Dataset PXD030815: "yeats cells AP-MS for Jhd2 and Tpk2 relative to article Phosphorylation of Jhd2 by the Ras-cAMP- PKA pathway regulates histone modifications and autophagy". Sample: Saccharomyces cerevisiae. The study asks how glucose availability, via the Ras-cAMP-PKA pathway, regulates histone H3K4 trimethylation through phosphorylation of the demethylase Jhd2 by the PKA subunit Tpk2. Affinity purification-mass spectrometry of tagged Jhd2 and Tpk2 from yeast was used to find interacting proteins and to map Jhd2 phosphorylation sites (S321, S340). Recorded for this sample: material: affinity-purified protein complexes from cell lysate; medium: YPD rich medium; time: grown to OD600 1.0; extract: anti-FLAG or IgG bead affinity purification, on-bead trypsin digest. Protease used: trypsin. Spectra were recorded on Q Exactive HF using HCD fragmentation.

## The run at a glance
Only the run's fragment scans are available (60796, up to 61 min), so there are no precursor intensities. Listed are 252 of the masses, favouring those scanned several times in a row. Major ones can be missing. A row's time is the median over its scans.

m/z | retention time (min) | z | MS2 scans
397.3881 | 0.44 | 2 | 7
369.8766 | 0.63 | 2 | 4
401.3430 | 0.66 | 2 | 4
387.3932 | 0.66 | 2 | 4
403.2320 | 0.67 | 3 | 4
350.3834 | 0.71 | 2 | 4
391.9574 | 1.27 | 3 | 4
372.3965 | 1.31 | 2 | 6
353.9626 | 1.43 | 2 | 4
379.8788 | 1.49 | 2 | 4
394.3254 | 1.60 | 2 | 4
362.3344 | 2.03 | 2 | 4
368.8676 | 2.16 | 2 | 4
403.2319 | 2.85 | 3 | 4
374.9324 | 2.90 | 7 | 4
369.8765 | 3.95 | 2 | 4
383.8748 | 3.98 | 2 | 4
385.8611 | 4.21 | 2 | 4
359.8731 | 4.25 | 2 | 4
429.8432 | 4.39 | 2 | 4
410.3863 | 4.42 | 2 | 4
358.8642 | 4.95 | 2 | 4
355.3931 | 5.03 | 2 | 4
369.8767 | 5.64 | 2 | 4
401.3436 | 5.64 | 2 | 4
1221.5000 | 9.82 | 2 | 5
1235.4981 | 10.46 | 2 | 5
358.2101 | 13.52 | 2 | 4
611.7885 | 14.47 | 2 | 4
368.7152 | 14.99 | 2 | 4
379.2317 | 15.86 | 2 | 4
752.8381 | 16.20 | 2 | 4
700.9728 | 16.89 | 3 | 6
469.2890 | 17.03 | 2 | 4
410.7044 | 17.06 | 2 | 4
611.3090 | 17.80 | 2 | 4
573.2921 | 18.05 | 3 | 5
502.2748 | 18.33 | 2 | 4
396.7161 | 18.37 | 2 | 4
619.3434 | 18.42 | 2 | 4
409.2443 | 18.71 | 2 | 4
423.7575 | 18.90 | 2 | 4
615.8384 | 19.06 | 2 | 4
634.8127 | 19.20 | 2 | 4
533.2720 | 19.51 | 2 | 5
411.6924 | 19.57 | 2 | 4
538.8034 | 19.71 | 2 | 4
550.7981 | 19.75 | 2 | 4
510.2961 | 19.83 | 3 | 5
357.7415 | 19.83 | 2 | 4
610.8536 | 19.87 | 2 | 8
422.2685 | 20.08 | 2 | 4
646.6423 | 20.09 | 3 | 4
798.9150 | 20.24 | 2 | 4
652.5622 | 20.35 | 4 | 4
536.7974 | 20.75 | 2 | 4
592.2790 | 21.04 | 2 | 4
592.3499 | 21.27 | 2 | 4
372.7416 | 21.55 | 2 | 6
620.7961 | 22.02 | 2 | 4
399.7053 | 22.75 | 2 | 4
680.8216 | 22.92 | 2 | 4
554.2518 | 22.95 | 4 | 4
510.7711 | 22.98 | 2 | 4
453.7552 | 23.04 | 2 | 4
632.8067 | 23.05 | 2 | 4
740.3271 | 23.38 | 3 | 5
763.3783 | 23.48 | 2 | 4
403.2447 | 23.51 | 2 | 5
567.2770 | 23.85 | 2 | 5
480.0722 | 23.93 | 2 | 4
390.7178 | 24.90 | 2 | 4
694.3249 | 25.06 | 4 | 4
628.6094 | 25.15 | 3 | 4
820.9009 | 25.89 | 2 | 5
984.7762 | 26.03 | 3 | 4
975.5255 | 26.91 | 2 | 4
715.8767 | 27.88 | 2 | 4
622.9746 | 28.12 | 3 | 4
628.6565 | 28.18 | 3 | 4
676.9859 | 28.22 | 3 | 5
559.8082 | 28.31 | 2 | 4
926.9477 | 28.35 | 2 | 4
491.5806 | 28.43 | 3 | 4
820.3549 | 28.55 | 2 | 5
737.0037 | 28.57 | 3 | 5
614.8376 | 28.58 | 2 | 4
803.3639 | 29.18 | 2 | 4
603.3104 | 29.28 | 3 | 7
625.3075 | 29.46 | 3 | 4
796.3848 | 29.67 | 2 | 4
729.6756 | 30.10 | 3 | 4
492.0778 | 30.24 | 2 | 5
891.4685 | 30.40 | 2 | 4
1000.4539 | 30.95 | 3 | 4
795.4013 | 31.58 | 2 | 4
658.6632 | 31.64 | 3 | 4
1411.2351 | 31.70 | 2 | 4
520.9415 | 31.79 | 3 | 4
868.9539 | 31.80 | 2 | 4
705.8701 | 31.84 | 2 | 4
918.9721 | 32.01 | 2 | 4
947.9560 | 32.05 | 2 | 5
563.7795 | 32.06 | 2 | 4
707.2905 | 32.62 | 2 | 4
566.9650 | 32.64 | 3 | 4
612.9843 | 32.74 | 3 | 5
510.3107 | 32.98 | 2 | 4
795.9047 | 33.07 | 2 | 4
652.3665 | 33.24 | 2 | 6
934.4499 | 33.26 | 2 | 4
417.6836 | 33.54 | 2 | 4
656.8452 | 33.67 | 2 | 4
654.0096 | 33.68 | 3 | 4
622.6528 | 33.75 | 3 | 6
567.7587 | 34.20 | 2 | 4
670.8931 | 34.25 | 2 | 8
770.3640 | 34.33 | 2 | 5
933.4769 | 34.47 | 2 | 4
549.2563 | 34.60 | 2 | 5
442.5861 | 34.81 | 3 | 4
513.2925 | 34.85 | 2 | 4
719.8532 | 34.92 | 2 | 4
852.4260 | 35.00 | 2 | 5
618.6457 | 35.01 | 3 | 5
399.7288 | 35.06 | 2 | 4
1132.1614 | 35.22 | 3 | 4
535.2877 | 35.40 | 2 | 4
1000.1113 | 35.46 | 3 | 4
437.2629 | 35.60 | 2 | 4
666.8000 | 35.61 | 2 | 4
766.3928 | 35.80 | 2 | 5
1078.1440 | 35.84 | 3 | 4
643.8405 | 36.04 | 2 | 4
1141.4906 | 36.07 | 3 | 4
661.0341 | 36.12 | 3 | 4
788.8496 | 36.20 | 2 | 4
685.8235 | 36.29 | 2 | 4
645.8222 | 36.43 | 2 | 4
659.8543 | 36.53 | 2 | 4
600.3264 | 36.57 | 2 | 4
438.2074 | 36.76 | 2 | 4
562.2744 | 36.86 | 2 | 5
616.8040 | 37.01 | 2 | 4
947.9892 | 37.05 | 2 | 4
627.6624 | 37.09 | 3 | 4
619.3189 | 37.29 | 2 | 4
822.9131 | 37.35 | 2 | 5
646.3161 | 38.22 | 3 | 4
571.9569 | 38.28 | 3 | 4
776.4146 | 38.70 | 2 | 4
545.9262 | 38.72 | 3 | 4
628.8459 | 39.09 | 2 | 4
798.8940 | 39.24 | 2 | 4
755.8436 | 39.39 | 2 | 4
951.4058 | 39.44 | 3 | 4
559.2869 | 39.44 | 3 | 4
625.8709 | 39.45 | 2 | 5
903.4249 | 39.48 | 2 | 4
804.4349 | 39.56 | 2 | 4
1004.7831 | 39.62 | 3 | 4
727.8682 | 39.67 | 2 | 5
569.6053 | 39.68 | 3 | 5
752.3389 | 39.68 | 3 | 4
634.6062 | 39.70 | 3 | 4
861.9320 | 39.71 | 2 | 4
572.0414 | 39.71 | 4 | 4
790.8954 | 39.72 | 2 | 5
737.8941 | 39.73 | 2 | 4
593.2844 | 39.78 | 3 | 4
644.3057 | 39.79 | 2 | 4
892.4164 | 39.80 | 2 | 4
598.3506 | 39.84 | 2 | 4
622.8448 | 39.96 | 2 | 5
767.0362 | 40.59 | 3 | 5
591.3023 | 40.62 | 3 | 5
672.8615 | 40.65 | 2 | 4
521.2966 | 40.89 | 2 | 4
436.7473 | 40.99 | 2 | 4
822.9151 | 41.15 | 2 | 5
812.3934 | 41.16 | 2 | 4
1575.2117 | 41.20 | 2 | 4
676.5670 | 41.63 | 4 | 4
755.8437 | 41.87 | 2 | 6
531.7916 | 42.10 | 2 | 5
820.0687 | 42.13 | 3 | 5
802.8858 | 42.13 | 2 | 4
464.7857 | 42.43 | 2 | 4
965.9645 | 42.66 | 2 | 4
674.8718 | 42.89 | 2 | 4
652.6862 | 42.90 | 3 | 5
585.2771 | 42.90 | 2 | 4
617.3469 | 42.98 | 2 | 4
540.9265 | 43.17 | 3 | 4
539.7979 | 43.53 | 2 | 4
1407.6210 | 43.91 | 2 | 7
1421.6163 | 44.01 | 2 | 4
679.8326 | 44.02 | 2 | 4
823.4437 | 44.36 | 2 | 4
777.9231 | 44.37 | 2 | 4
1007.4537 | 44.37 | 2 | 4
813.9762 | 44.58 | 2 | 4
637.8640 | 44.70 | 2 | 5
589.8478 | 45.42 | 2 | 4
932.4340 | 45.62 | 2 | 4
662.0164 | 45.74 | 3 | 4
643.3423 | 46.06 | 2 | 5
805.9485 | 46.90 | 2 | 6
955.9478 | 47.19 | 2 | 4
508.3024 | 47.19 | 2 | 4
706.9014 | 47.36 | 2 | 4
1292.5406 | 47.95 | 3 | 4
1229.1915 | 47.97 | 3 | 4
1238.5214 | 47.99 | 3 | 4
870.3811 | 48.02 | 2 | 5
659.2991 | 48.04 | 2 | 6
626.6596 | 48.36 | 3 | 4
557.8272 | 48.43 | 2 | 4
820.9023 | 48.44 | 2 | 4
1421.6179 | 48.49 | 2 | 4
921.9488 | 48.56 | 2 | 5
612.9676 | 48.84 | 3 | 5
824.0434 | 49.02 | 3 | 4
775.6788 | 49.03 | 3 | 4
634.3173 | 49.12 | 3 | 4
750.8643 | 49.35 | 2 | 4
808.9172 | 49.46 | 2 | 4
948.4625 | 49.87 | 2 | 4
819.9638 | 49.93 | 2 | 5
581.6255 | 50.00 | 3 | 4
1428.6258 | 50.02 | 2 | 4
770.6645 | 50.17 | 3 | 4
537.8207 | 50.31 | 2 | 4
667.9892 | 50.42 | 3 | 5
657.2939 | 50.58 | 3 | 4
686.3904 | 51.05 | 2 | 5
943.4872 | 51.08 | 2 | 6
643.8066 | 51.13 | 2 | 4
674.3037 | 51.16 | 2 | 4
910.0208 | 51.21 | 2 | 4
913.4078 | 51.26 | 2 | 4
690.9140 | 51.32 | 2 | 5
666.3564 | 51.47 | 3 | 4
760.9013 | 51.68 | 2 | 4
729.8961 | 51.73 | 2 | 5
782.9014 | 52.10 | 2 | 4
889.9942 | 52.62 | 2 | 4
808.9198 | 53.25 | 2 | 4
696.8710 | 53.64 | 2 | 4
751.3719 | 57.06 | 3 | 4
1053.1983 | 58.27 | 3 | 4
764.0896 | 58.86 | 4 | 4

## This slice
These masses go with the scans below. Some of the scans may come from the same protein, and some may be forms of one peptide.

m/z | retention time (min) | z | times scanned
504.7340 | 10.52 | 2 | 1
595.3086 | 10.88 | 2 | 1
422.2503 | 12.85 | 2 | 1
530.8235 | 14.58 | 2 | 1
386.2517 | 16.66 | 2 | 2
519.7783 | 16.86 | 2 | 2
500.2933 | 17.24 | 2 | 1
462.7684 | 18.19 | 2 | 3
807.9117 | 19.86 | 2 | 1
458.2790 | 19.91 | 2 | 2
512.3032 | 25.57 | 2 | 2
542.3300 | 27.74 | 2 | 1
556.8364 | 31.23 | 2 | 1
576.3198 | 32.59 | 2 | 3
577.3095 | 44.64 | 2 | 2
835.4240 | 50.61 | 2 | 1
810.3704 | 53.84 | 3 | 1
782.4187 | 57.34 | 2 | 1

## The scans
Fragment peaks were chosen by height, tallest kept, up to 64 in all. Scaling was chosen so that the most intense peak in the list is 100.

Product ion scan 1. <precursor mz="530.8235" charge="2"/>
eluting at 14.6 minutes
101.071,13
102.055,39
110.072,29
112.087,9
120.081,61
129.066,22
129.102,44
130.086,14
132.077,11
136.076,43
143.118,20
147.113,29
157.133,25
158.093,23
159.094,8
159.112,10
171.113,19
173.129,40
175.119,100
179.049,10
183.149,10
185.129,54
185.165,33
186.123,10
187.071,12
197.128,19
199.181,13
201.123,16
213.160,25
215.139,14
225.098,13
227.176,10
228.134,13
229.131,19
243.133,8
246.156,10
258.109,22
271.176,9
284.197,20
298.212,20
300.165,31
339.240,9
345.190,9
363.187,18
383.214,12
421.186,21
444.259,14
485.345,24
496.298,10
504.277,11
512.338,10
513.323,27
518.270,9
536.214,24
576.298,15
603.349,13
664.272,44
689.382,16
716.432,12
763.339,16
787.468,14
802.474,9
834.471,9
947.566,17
Assigned peaks: 147.113 -> y1 +K, 485.345 -> y4 +PLK, 947.566 -> y8, 171.113 -> b2 +IG, 576.298 -> b5 +EYL, 129.102 -> y1-H2O, 130.086 -> y1-NH3, 143.118 -> a2, 102.055 -> immonium E, 136.076 -> immonium Y
Peptide: IGEYLPLKK (90%)
From: ATP-dependent RNA helicase DBP9 (DBP9, Q06218)

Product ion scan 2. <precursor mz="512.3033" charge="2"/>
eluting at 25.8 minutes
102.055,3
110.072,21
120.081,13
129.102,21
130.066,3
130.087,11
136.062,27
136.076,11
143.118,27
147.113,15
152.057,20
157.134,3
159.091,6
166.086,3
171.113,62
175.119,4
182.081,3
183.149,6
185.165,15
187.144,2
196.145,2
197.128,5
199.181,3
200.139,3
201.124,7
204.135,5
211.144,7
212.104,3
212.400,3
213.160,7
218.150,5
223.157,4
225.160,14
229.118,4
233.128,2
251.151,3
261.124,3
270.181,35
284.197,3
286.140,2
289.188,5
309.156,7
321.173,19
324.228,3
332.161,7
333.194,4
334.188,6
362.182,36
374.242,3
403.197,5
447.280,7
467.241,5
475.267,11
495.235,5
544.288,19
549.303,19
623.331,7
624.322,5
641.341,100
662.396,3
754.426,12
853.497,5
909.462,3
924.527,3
Assigned peaks: 147.113 -> y1 +K, 333.194 -> y2 +W, 544.288 -> y4 +PN, 641.341 -> y5 +P, 321.173 -> y5^2, 754.426 -> y6 +L, 853.497 -> y7 +V, 924.527 -> y8 +A, 171.113 -> b2 +VA, 270.181 -> b3 +V, 129.102 -> y1-H2O, 130.087 -> y1-NH3, 143.118 -> a2, 183.149 -> int. LP-CO, 185.165 -> int. VL-CO, 211.144 -> int. LP, 212.104 -> int. PN, 213.160 -> int. VL, 284.197 -> int. AVL, 309.156 -> int. PPN, 495.235 -> int. PPNW, 159.091 -> immonium W
Peptide: VAVLPPNWK (99%)
From: Small ribosomal subunit protein uS15 (RPS13, P05756)

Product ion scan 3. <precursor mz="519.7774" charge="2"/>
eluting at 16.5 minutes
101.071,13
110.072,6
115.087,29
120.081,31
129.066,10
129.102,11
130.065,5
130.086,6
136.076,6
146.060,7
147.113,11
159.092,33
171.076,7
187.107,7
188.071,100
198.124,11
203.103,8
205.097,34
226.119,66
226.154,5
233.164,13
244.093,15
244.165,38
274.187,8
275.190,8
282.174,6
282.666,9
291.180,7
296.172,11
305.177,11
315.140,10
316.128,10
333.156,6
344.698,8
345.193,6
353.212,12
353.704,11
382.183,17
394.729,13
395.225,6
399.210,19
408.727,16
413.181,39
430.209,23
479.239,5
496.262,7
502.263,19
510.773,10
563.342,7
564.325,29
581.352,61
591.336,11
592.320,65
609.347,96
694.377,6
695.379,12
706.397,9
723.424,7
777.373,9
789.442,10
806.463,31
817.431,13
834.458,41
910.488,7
Assigned peaks: 205.097 -> y1 +W, 333.156 -> y2 +Q, 430.209 -> y3 +P, 910.488 -> y7, 399.210 -> b3 +QNR, 496.262 -> b4 +P, 609.347 -> b5 +L, 305.177 -> b5^2, 706.397 -> b6 +P, 353.704 -> b6^2, 834.458 -> b7 +Q, 316.128 -> y2-NH3, 413.181 -> y3-NH3, 382.183 -> b3-NH3, 479.239 -> b4-NH3, 591.336 -> b5-H2O, 592.320 -> b5-NH3, 296.172 -> b5-H2O^2, 344.698 -> b6-H2O^2, 345.193 -> b6-NH3^2, 817.431 -> b7-NH3, 408.727 -> b7-H2O^2, 101.071 -> a1, 581.352 -> a5, 806.463 -> a7, 510.773 -> parent-H2O^2, 198.124 -> int. PQ-CO, 226.119 -> int. PQ, 159.092 -> immonium W
Peptide: QNRPLPQW (99%)
From: Large ribosomal subunit protein eL39 (RPL39, P04650)

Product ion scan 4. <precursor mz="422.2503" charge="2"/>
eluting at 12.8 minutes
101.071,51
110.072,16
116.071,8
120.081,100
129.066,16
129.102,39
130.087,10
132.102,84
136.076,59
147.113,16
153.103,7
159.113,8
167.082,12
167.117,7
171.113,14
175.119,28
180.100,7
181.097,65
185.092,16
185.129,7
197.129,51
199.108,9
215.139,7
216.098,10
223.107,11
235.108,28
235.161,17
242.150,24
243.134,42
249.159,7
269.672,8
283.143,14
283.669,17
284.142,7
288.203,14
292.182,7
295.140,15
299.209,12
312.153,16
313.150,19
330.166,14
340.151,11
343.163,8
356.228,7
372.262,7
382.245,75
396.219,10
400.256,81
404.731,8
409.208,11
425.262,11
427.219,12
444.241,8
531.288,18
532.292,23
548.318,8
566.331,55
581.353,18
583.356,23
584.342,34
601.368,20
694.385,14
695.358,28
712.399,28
Assigned peaks: 132.102 -> y1 +I, 444.241 -> y4 +PSQ, 299.209 -> b3 +KGL, 400.256 -> b4 +T, 249.159 -> b5^2 +P, 584.342 -> b6 +S, 712.399 -> b7 +Q, 242.150 -> y2-H2O, 243.134 -> y2-NH3, 330.166 -> y3-NH3, 427.219 -> y4-NH3, 382.245 -> b4-H2O, 566.331 -> b6-H2O, 283.669 -> b6-H2O^2, 694.385 -> b7-H2O, 372.262 -> a4, 295.140 -> int. PSQ-H2O, 313.150 -> int. PSQ, 101.071 -> immonium Q
Peptide: KGLTPSQI (98%)
From: Small ribosomal subunit protein uS15 (RPS13, P05756)

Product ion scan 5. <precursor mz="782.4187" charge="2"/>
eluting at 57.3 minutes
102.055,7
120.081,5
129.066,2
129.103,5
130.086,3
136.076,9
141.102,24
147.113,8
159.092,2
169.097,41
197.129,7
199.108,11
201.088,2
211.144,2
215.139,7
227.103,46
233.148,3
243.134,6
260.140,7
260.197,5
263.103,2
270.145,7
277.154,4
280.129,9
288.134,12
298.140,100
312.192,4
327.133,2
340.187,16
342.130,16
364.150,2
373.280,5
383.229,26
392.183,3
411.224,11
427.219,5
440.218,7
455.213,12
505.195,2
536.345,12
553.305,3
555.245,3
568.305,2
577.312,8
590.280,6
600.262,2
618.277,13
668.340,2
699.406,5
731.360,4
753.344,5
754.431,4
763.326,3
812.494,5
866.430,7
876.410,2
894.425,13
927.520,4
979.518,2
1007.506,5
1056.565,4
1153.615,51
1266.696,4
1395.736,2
Assigned peaks: 147.113 -> y1 +K, 260.197 -> y2 +I, 373.280 -> y3 +L, 536.345 -> y4 +Y, 699.406 -> y5 +Y, 812.494 -> y6 +L, 927.520 -> y7 +D, 1056.565 -> y8 +E, 1153.615 -> y9 +P, 577.312 -> y9^2, 1266.696 -> y10 +I, 1395.736 -> y11 +E, 169.097 -> b2 +AP, 298.140 -> b3 +E, 411.224 -> b4 +I, 129.103 -> y1-H2O, 130.086 -> y1-NH3, 568.305 -> y9-H2O^2, 280.129 -> b3-H2O, 141.102 -> a2, 270.145 -> a3, 383.229 -> a4, 199.108 -> int. PE-CO, 211.144 -> int. IP, 215.139 -> int. EI-CO, 227.103 -> int. PE, 243.134 -> int. EI, 277.154 -> int. LY, 327.133 -> int. YY, 340.187 -> int. PEI, 342.130 -> int. PED, 392.183 -> int. DLY, 440.218 -> int. LYY, 455.213 -> int. IPED, 553.305 -> int. LYYL, 555.245 -> int. DLYY, 618.277 -> int. PEDLY, 102.055 -> immonium E, 136.076 -> immonium Y
Peptide: APEIPEDLYYLIK (99%)
From: Small ribosomal subunit protein uS15 (RPS13, P05756)

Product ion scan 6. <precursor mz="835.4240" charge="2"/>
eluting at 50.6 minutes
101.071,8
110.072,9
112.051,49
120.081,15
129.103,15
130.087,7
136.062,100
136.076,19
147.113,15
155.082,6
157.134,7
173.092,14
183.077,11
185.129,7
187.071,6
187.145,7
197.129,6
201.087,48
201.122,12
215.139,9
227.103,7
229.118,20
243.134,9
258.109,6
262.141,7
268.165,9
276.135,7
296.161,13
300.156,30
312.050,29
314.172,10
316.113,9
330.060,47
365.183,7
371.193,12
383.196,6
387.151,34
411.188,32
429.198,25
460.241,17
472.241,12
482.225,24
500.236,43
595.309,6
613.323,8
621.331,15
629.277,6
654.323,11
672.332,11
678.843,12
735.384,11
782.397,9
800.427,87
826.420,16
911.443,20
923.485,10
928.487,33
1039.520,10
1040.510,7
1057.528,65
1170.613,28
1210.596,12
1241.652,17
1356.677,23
Assigned peaks: nothing assigned
Peptide: no confident match

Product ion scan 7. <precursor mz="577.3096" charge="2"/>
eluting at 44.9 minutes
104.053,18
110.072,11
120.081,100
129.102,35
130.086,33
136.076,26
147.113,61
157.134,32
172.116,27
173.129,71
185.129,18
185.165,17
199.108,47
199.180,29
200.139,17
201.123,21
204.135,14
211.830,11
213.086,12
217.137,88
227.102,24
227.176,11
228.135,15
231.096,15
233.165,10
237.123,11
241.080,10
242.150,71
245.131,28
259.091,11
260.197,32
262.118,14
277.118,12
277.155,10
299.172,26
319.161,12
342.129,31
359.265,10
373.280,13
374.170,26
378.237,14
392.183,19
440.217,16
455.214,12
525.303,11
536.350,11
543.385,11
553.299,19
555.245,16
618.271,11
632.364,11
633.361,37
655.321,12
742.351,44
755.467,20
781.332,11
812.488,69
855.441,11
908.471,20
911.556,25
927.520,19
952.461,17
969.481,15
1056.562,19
Against scan 5, the neutral mass is about 410.22 Da lighter. Shared peaks include scan 5's y1, y2, y3, y4, y6, y7 and y8.
Assigned peaks: 147.113 -> y1 +K, 260.197 -> y2 +I, 373.280 -> y3 +L, 536.350 -> y4 +Y, 812.488 -> y6 +LY, 927.520 -> y7 +D, 1056.562 -> y8 +E, 227.102 -> b2 +PE, 342.129 -> b3 +D, 455.214 -> b4 +L, 618.271 -> b5 +Y, 781.332 -> b6 +Y, 129.102 -> y1-H2O, 130.086 -> y1-NH3, 199.108 -> a2, 392.183 -> int. DLY, 440.217 -> int. LYY, 553.299 -> int. LYYL, 555.245 -> int. DLYY, 136.076 -> immonium Y
Peptide: PEDLYYLIK (99%)
From: Small ribosomal subunit protein uS15 (RPS13, P05756)

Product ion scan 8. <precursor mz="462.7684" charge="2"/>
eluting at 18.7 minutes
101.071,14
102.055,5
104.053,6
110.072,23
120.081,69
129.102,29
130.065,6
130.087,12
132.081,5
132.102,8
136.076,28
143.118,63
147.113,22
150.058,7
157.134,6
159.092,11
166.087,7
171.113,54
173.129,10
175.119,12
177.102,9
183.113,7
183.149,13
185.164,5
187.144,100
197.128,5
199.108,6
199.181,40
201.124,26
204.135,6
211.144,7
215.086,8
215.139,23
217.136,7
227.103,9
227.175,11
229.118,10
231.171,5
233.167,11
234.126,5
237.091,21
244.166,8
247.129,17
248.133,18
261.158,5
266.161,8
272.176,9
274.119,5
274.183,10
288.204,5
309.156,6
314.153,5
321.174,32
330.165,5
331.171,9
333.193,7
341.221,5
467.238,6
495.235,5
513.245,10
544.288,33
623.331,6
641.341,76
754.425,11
Relative to scan 2, this peptide measures about 99.07 Da lighter. Recurring here: that scan's y1, y2, y4, y5, y5^2 and y6. Shifted by that mass: that scan's b3 to 171.113 (b2 here).
Assigned peaks: 147.113 -> y1 +K, 333.193 -> y2 +W, 544.288 -> y4 +PN, 641.341 -> y5 +P, 321.174 -> y5^2, 754.425 -> y6 +L, 171.113 -> b2 +AV, 129.102 -> y1-H2O, 130.087 -> y1-NH3, 143.118 -> a2, 309.156 -> int. PPN, 495.235 -> int. PPNW, 159.092 -> immonium W
Peptide: AVLPPNWK (99%)
From: Small ribosomal subunit protein uS15 (RPS13, P05756)

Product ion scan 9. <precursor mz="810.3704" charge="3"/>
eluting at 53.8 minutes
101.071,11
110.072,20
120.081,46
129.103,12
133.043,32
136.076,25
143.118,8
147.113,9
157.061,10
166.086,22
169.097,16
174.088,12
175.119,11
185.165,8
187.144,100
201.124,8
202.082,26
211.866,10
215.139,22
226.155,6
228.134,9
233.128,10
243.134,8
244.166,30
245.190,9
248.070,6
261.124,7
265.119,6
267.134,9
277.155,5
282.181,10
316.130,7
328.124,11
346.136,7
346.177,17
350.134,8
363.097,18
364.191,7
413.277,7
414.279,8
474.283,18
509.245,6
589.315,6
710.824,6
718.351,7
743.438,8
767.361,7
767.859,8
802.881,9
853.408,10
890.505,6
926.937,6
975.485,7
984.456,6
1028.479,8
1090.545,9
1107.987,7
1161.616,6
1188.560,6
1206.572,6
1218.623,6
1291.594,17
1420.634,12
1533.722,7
Assigned peaks: 175.119 -> y1 +R, 474.283 -> y3 +WL, 589.315 -> y4 +D, 718.351 -> y5 +E, 975.485 -> y7 +EK, 1291.594 -> y10 +SND, 1420.634 -> y11 +E, 710.824 -> y11^2, 1533.722 -> y12 +L, 767.361 -> y12^2, 802.881 -> y13^2 +A, 853.408 -> y14^2 +T, 926.937 -> y15^2 +F, 984.456 -> y16^2 +D, 1107.987 -> y18^2 +C(+57.02)S, 215.139 -> b2 +TL, 187.144 -> a2, 350.134 -> int. SDF, 363.097 -> int. C(+57.02)SD, 120.081 -> immonium F, 133.043 -> immonium C(cam), 767.859 -> y12^2 13C
Peptide: TLC(+57.02)SDFTALESNDEKEDWLR (99%)
From: THO complex subunit 2 (THO2, P53552)

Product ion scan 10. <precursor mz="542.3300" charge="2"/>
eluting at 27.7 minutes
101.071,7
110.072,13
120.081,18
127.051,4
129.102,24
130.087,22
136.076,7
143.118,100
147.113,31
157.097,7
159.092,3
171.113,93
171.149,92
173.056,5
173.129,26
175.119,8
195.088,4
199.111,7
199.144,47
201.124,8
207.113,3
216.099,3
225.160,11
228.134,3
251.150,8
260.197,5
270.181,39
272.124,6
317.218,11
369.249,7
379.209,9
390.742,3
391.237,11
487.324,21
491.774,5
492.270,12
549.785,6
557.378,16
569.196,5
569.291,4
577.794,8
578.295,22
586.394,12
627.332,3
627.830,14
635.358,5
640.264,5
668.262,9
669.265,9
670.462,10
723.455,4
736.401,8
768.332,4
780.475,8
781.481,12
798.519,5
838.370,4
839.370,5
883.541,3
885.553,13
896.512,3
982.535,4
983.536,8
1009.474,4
Assigned peaks: 175.119 -> y1 +R, 557.378 -> y5, 670.462 -> y6 +I, 798.519 -> y7 +Q, 885.553 -> y8 +S, 171.113 -> a2, 101.071 -> immonium Q
Peptide: TPSQIGVLLR (85%); anything else (15%)
From: Small ribosomal subunit protein uS15 (RPS13, P05756)

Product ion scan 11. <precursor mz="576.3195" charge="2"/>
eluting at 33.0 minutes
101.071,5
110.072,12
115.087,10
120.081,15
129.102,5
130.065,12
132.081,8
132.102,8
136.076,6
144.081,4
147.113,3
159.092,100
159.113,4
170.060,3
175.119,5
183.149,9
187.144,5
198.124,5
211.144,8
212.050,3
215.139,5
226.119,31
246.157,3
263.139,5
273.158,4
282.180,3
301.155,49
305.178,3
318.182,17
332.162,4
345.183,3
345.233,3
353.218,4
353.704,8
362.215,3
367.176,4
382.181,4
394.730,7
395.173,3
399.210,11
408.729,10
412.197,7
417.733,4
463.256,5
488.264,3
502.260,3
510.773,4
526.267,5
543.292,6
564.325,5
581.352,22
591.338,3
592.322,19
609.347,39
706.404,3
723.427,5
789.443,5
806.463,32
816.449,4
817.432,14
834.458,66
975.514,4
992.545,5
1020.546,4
Against scan 3, this peptide measures about 113.08 Da heavier. Recurring here: that scan's b3, b5, b5^2, b6, b6^2 and b7. Shifted by that mass: that scan's y1 to 318.182 (y2 here), y3 to 543.292 (y4 here).
Assigned peaks: 132.102 -> y1 +I, 318.182 -> y2 +W, 543.292 -> y4 +PQ, 399.210 -> b3 +QNR, 609.347 -> b5 +PL, 305.178 -> b5^2, 706.404 -> b6 +P, 353.704 -> b6^2, 834.458 -> b7 +Q, 417.733 -> b7^2, 1020.546 -> b8 +W, 510.773 -> b8^2, 526.267 -> y4-NH3, 382.181 -> b3-NH3, 591.338 -> b5-H2O, 592.322 -> b5-NH3, 816.449 -> b7-H2O, 817.432 -> b7-NH3, 408.729 -> b7-H2O^2, 502.260 -> b8-NH3^2, 101.071 -> a1, 581.352 -> a5, 806.463 -> a7, 992.545 -> a8, 183.149 -> int. PL-CO, 198.124 -> int. PQ-CO, 211.144 -> int. PL, 226.119 -> int. PQ, 412.197 -> int. PQW, 159.092 -> immonium W
Peptide: QNRPLPQWI (98%)
From: Large ribosomal subunit protein eL39 (RPL39, P04650)

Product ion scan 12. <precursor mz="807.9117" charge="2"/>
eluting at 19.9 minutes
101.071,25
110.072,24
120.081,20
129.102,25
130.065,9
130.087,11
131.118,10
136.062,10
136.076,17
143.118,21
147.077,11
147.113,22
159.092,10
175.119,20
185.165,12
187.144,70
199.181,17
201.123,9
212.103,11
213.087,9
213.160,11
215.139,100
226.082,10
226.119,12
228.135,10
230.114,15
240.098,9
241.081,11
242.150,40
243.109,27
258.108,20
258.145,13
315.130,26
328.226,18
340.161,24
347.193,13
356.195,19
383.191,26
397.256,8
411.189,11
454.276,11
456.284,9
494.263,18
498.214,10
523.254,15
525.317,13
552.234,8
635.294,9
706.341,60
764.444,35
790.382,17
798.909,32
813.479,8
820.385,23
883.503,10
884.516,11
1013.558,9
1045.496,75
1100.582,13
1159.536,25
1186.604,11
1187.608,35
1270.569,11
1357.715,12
Assigned peaks: 147.113 -> y1 +K, 347.193 -> y3 +AE, 494.263 -> y4 +F, 706.341 -> y6 +PD, 820.385 -> y7 +N, 1045.496 -> y9 +PQ, 523.254 -> y9^2, 1159.536 -> y10 +N, 215.139 -> b2 +TL, 328.226 -> b3 +I, 456.284 -> b4 +Q, 129.102 -> y1-H2O, 130.087 -> y1-NH3, 258.145 -> y2-H2O, 1270.569 -> y11-NH3, 635.294 -> y11-H2O^2, 187.144 -> a2, 798.909 -> parent-H2O^2, 212.103 -> int. NP, 213.087 -> int. PD, 226.119 -> int. PQ, 242.150 -> int. IQ, 243.109 -> int. QN, 340.161 -> int. QNP, 356.195 -> int. IQN, 101.071 -> immonium Q, 120.081 -> immonium F
Peptide: TLIQNPQNPDFAEK (99%)
From: THO complex subunit 2 (THO2, P53552)

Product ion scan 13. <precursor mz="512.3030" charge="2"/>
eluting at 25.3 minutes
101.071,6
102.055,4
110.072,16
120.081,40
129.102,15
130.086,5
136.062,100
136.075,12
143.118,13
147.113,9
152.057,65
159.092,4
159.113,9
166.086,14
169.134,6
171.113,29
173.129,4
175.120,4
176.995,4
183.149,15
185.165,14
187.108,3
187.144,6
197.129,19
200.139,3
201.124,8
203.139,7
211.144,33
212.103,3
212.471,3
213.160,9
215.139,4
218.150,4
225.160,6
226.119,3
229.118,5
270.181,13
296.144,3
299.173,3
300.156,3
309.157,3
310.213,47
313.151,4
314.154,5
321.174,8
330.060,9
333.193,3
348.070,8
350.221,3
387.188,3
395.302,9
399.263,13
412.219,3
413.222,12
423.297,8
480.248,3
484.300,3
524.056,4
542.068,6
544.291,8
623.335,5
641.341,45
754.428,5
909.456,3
Same precursor as scan 2. Shared peaks include scan 2's b2, b3, y1, y2, y4, y5, y5^2 and y6.
Assigned peaks: 147.113 -> y1 +K, 333.193 -> y2 +W, 544.291 -> y4 +PN, 641.341 -> y5 +P, 321.174 -> y5^2, 754.428 -> y6 +L, 171.113 -> b2 +VA, 270.181 -> b3 +V, 129.102 -> y1-H2O, 130.086 -> y1-NH3, 143.118 -> a2, 159.092 -> immonium W
Peptide: VAVLPPNWK (99%)
From: Small ribosomal subunit protein uS15 (RPS13, P05756)

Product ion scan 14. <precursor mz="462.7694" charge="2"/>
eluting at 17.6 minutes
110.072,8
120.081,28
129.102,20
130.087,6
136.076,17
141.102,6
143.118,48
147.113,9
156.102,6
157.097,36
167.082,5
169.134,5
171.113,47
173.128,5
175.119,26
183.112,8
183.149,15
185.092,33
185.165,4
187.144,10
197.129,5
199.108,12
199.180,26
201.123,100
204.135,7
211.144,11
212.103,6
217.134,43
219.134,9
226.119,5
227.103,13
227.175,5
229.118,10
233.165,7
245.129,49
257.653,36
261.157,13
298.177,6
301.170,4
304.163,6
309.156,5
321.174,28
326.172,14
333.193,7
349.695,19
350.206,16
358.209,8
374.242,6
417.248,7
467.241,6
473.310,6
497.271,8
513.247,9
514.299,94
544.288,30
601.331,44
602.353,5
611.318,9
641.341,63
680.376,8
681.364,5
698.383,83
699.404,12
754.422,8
The same precursor as scan 8. The peaks in common include that scan's b2, y1, y2, y4, y5, y5^2 and y6.
Assigned peaks: 147.113 -> y1 +K, 333.193 -> y2 +W, 544.288 -> y4 +PN, 641.341 -> y5 +P, 321.174 -> y5^2, 754.422 -> y6 +L, 171.113 -> b2 +AV, 129.102 -> y1-H2O, 130.087 -> y1-NH3, 143.118 -> a2, 309.156 -> int. PPN
Peptide: AVLPPNWK (99%)
From: Small ribosomal subunit protein uS15 (RPS13, P05756)

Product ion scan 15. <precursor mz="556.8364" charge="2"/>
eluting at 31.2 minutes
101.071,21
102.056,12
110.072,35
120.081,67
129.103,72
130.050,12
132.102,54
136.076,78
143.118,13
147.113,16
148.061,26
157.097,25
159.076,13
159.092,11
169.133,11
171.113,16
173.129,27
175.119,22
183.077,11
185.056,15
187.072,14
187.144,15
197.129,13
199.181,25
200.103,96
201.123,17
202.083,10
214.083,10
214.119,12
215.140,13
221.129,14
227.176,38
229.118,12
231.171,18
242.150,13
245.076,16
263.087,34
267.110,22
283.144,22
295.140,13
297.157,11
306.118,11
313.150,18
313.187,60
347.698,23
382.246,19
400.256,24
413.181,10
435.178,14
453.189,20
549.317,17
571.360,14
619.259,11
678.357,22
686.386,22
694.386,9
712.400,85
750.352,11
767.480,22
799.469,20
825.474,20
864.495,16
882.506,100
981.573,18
Relative to scan 4, the neutral mass is about 269.17 Da heavier. Shared peaks include that scan's b4, b7 and y1.
Assigned peaks: 132.102 -> y1 +L, 231.171 -> y2 +V, 400.256 -> b4, 712.400 -> b7 +PSQ, 882.506 -> b9 +IG, 981.573 -> b10 +V, 382.246 -> b4-H2O, 694.386 -> b7-H2O, 347.698 -> b7-H2O^2, 864.495 -> b9-H2O, 295.140 -> int. PSQ-H2O, 313.150 -> int. PSQ, 101.071 -> immonium Q
Peptide: KGLTPSQIGVL (99%)
From: Small ribosomal subunit protein uS15 (RPS13, P05756)

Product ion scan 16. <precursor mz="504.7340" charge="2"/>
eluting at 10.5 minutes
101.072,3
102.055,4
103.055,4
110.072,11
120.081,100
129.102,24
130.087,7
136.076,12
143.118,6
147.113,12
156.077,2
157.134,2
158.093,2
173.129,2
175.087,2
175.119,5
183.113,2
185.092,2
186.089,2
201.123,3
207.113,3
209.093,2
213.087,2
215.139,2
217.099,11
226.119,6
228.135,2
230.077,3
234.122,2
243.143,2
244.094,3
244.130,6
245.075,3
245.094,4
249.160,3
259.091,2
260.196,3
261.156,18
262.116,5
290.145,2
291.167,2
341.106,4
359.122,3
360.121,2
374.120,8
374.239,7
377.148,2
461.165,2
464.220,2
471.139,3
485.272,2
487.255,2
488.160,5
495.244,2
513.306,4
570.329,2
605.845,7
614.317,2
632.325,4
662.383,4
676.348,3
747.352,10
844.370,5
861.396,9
Assigned peaks: 147.113 -> y1 +K, 261.156 -> y2 +N, 374.239 -> y3 +I, 632.325 -> y5 +EE, 747.352 -> y6 +D, 861.396 -> y7 +N, 262.116 -> b2 +FN, 377.148 -> b3 +D, 129.102 -> y1-H2O, 130.087 -> y1-NH3, 244.130 -> y2-NH3, 485.272 -> y4-H2O, 243.143 -> y4-H2O^2, 614.317 -> y5-H2O, 844.370 -> y7-NH3, 245.094 -> b2-NH3, 360.121 -> b3-NH3, 234.122 -> a2, 228.135 -> int. IN, 230.077 -> int. ND, 245.075 -> int. DE, 259.091 -> int. EE, 341.106 -> int. NDE-H2O, 359.122 -> int. NDE, 374.120 -> int. DEE, 488.160 -> int. NDEE, 102.055 -> immonium E, 120.081 -> immonium F
Peptide: FNDEEINK (99%)
From: ATP-dependent RNA helicase DBP9 (DBP9, Q06218)

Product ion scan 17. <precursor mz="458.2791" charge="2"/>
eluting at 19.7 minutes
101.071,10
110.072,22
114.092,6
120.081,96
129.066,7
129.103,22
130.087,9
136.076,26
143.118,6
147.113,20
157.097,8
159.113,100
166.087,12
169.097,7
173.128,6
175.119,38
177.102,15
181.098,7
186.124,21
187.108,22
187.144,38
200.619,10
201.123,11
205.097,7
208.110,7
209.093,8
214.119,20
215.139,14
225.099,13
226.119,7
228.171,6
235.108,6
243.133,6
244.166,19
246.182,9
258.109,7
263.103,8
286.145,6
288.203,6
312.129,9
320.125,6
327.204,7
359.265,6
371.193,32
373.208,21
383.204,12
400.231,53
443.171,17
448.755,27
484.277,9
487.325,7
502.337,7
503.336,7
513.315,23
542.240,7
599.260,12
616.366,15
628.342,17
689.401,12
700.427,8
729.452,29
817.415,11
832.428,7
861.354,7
Assigned peaks: 147.113 -> y1 +K, 246.182 -> y2 +V, 359.265 -> y3 +I, 487.325 -> y4 +Q, 244.166 -> y4^2, 616.366 -> y5 +E, 729.452 -> y6 +I, 187.108 -> b2 +SV, 129.103 -> y1-H2O, 130.087 -> y1-NH3, 228.171 -> y2-H2O, 169.097 -> b2-H2O, 159.113 -> a2, 371.193 -> int. IEQ, 484.277 -> int. IEQI, 101.071 -> immonium Q
Peptide: SVIEQIVK (99%)
From: Small ribosomal subunit protein uS15 (RPS13, P05756)

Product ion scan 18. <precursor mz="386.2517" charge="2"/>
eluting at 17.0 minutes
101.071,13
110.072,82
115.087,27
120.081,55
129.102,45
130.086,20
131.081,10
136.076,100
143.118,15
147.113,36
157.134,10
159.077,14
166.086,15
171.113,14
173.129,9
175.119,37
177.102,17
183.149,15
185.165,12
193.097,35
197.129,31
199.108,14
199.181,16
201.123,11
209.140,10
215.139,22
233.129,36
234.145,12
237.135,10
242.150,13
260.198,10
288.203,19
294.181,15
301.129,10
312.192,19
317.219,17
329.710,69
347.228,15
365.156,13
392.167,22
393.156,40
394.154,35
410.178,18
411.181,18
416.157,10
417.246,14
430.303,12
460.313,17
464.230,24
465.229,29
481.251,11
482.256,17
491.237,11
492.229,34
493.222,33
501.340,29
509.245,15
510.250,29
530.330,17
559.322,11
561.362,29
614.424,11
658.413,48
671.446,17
Assigned peaks: 147.113 -> y1 +K, 234.145 -> y2 +S, 347.228 -> y3 +L, 460.313 -> y4 +L, 561.362 -> y5 +T, 658.413 -> y6 +P, 329.710 -> y6^2, 312.192 -> b3 +IPT, 129.102 -> y1-H2O, 130.086 -> y1-NH3, 294.181 -> b3-H2O, 183.149 -> a2
Peptide: IPTLLSK (99%)
From: THO complex subunit 2 (THO2, P53552)

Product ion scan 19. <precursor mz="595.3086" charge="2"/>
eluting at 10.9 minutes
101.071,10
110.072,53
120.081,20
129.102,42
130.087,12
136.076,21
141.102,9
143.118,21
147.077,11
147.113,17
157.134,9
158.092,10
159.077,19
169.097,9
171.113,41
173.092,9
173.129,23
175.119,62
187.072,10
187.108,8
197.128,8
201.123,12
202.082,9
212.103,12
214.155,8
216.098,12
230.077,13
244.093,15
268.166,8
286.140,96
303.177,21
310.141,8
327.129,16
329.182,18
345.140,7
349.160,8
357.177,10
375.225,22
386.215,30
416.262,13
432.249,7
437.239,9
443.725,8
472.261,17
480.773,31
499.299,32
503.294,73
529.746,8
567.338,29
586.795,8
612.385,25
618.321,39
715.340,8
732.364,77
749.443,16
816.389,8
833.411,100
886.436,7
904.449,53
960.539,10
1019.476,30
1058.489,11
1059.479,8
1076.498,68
Assigned peaks: 175.119 -> y1 +R, 386.215 -> y3 +PN, 499.299 -> y4 +L, 612.385 -> y5 +I, 749.443 -> y6 +H, 375.225 -> y6^2, 432.249 -> y7^2 +N, 960.539 -> y8 +P, 480.773 -> y8^2, 230.077 -> b2 +ND, 327.129 -> b3 +P, 158.092 -> y1-NH3, 472.261 -> y8-NH3^2, 202.082 -> a2, 586.795 -> parent-NH3^2, 349.160 -> int. PNH, 110.072 -> immonium H
Peptide: NDPNHILPNR (99%)
From: Malate synthase 1 (MLS1, P30952)

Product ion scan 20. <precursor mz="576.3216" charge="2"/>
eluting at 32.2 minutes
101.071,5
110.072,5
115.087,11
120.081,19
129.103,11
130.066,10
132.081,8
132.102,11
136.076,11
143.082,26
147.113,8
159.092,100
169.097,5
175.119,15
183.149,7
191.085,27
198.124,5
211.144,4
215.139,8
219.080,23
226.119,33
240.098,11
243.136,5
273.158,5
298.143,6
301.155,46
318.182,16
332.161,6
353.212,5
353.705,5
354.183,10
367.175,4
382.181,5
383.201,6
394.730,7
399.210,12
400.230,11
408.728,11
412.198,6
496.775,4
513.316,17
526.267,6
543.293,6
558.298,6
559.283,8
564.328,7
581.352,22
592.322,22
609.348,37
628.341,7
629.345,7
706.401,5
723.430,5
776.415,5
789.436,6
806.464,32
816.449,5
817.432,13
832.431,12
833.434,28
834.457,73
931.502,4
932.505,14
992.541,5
The same precursor as scan 11. Recurring here: that scan's b3, b5, b6, b6^2, b7, y1, y2 and y4.
Assigned peaks: 132.102 -> y1 +I, 318.182 -> y2 +W, 543.293 -> y4 +PQ, 399.210 -> b3 +QNR, 609.348 -> b5 +PL, 706.401 -> b6 +P, 353.705 -> b6^2, 834.457 -> b7 +Q, 526.267 -> y4-NH3, 382.181 -> b3-NH3, 592.322 -> b5-NH3, 816.449 -> b7-H2O, 817.432 -> b7-NH3, 408.728 -> b7-H2O^2, 101.071 -> a1, 581.352 -> a5, 806.464 -> a7, 412.198 -> int. PQW, 159.092 -> immonium W
Peptide: QNRPLPQWI (99%)
From: Large ribosomal subunit protein eL39 (RPL39, P04650)

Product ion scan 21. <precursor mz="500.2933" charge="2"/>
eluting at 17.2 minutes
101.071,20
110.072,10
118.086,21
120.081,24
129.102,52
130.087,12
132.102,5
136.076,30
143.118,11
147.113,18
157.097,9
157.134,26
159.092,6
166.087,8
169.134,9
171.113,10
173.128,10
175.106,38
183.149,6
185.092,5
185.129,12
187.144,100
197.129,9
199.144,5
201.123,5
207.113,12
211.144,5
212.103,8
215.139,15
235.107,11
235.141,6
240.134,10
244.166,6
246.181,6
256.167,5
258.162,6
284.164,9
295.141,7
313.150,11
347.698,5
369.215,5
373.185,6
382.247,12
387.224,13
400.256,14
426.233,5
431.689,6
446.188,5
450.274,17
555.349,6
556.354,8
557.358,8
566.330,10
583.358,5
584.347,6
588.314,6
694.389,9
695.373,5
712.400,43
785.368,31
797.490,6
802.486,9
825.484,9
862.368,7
Compared with scan 15, this peptide measures about 113.09 Da lighter. Shared peaks include that scan's b4 and b7. Shifted by that mass: scan 15's y2 to 118.086 (y1 here).
Assigned peaks: 118.086 -> y1 +V, 175.106 -> y2 +G, 400.256 -> b4, 584.347 -> b6 +PS, 712.400 -> b7 +Q, 825.484 -> b8 +I, 157.097 -> y2-H2O, 382.247 -> b4-H2O, 566.330 -> b6-H2O, 284.164 -> b6-NH3^2, 694.389 -> b7-H2O, 695.373 -> b7-NH3, 347.698 -> b7-H2O^2, 797.490 -> a8, 295.141 -> int. PSQ-H2O, 313.150 -> int. PSQ, 369.215 -> int. GLTP, 426.233 -> int. PSQI, 101.071 -> immonium Q
Peptide: KGLTPSQIGV (99%)
From: Small ribosomal subunit protein uS15 (RPS13, P05756)

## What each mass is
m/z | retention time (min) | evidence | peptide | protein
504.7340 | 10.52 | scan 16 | FNDEEINK | DBP9
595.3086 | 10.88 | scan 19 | NDPNHILPNR | MLS1
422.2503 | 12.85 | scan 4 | KGLTPSQI | RPS13
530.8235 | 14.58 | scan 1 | IGEYLPLKK | DBP9
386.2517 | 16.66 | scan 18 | IPTLLSK | THO2
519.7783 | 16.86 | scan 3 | QNRPLPQW | RPL39
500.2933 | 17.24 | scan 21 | KGLTPSQIGV | RPS13
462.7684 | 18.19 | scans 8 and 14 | AVLPPNWK | RPS13
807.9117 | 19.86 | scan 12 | TLIQNPQNPDFAEK | THO2
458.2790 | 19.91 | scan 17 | SVIEQIVK | RPS13
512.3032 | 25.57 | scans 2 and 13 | VAVLPPNWK | RPS13
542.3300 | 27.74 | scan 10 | TPSQIGVLLR | RPS13
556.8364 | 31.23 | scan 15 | KGLTPSQIGVL | RPS13
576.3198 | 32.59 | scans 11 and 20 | QNRPLPQWI | RPL39
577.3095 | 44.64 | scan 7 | PEDLYYLIK | RPS13
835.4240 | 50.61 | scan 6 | unlabelled | -
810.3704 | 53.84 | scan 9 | TLC(+57.02)SDFTALESNDEKEDWLR | THO2
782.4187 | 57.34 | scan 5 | APEIPEDLYYLIK | RPS13

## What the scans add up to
- Scans 1 and 16: 2 peptides of ATP-dependent RNA helicase DBP9 (DBP9, Q06218). These scans cover residues 196-204 and 235-242 of its 594 residues.
- Scans 2, 4, 5, 7, 8, 10, 13, 14, 15, 17 and 21: 9 peptides of Small ribosomal subunit protein uS15 (RPS13, P05756). These scans cover residues 32-39, 43-55, 81-93 and 132-140 of its 151 residues.
- Scans 3, 11 and 20: 2 peptides of Large ribosomal subunit protein eL39 (RPL39, P04650). These scans cover residues 19-27 of its 51 residues.
- Scans 9, 12 and 18: 3 peptides of THO complex subunit 2 (THO2, P53552). These scans cover residues 43-62, 542-548 and 1357-1370 of its 1597 residues.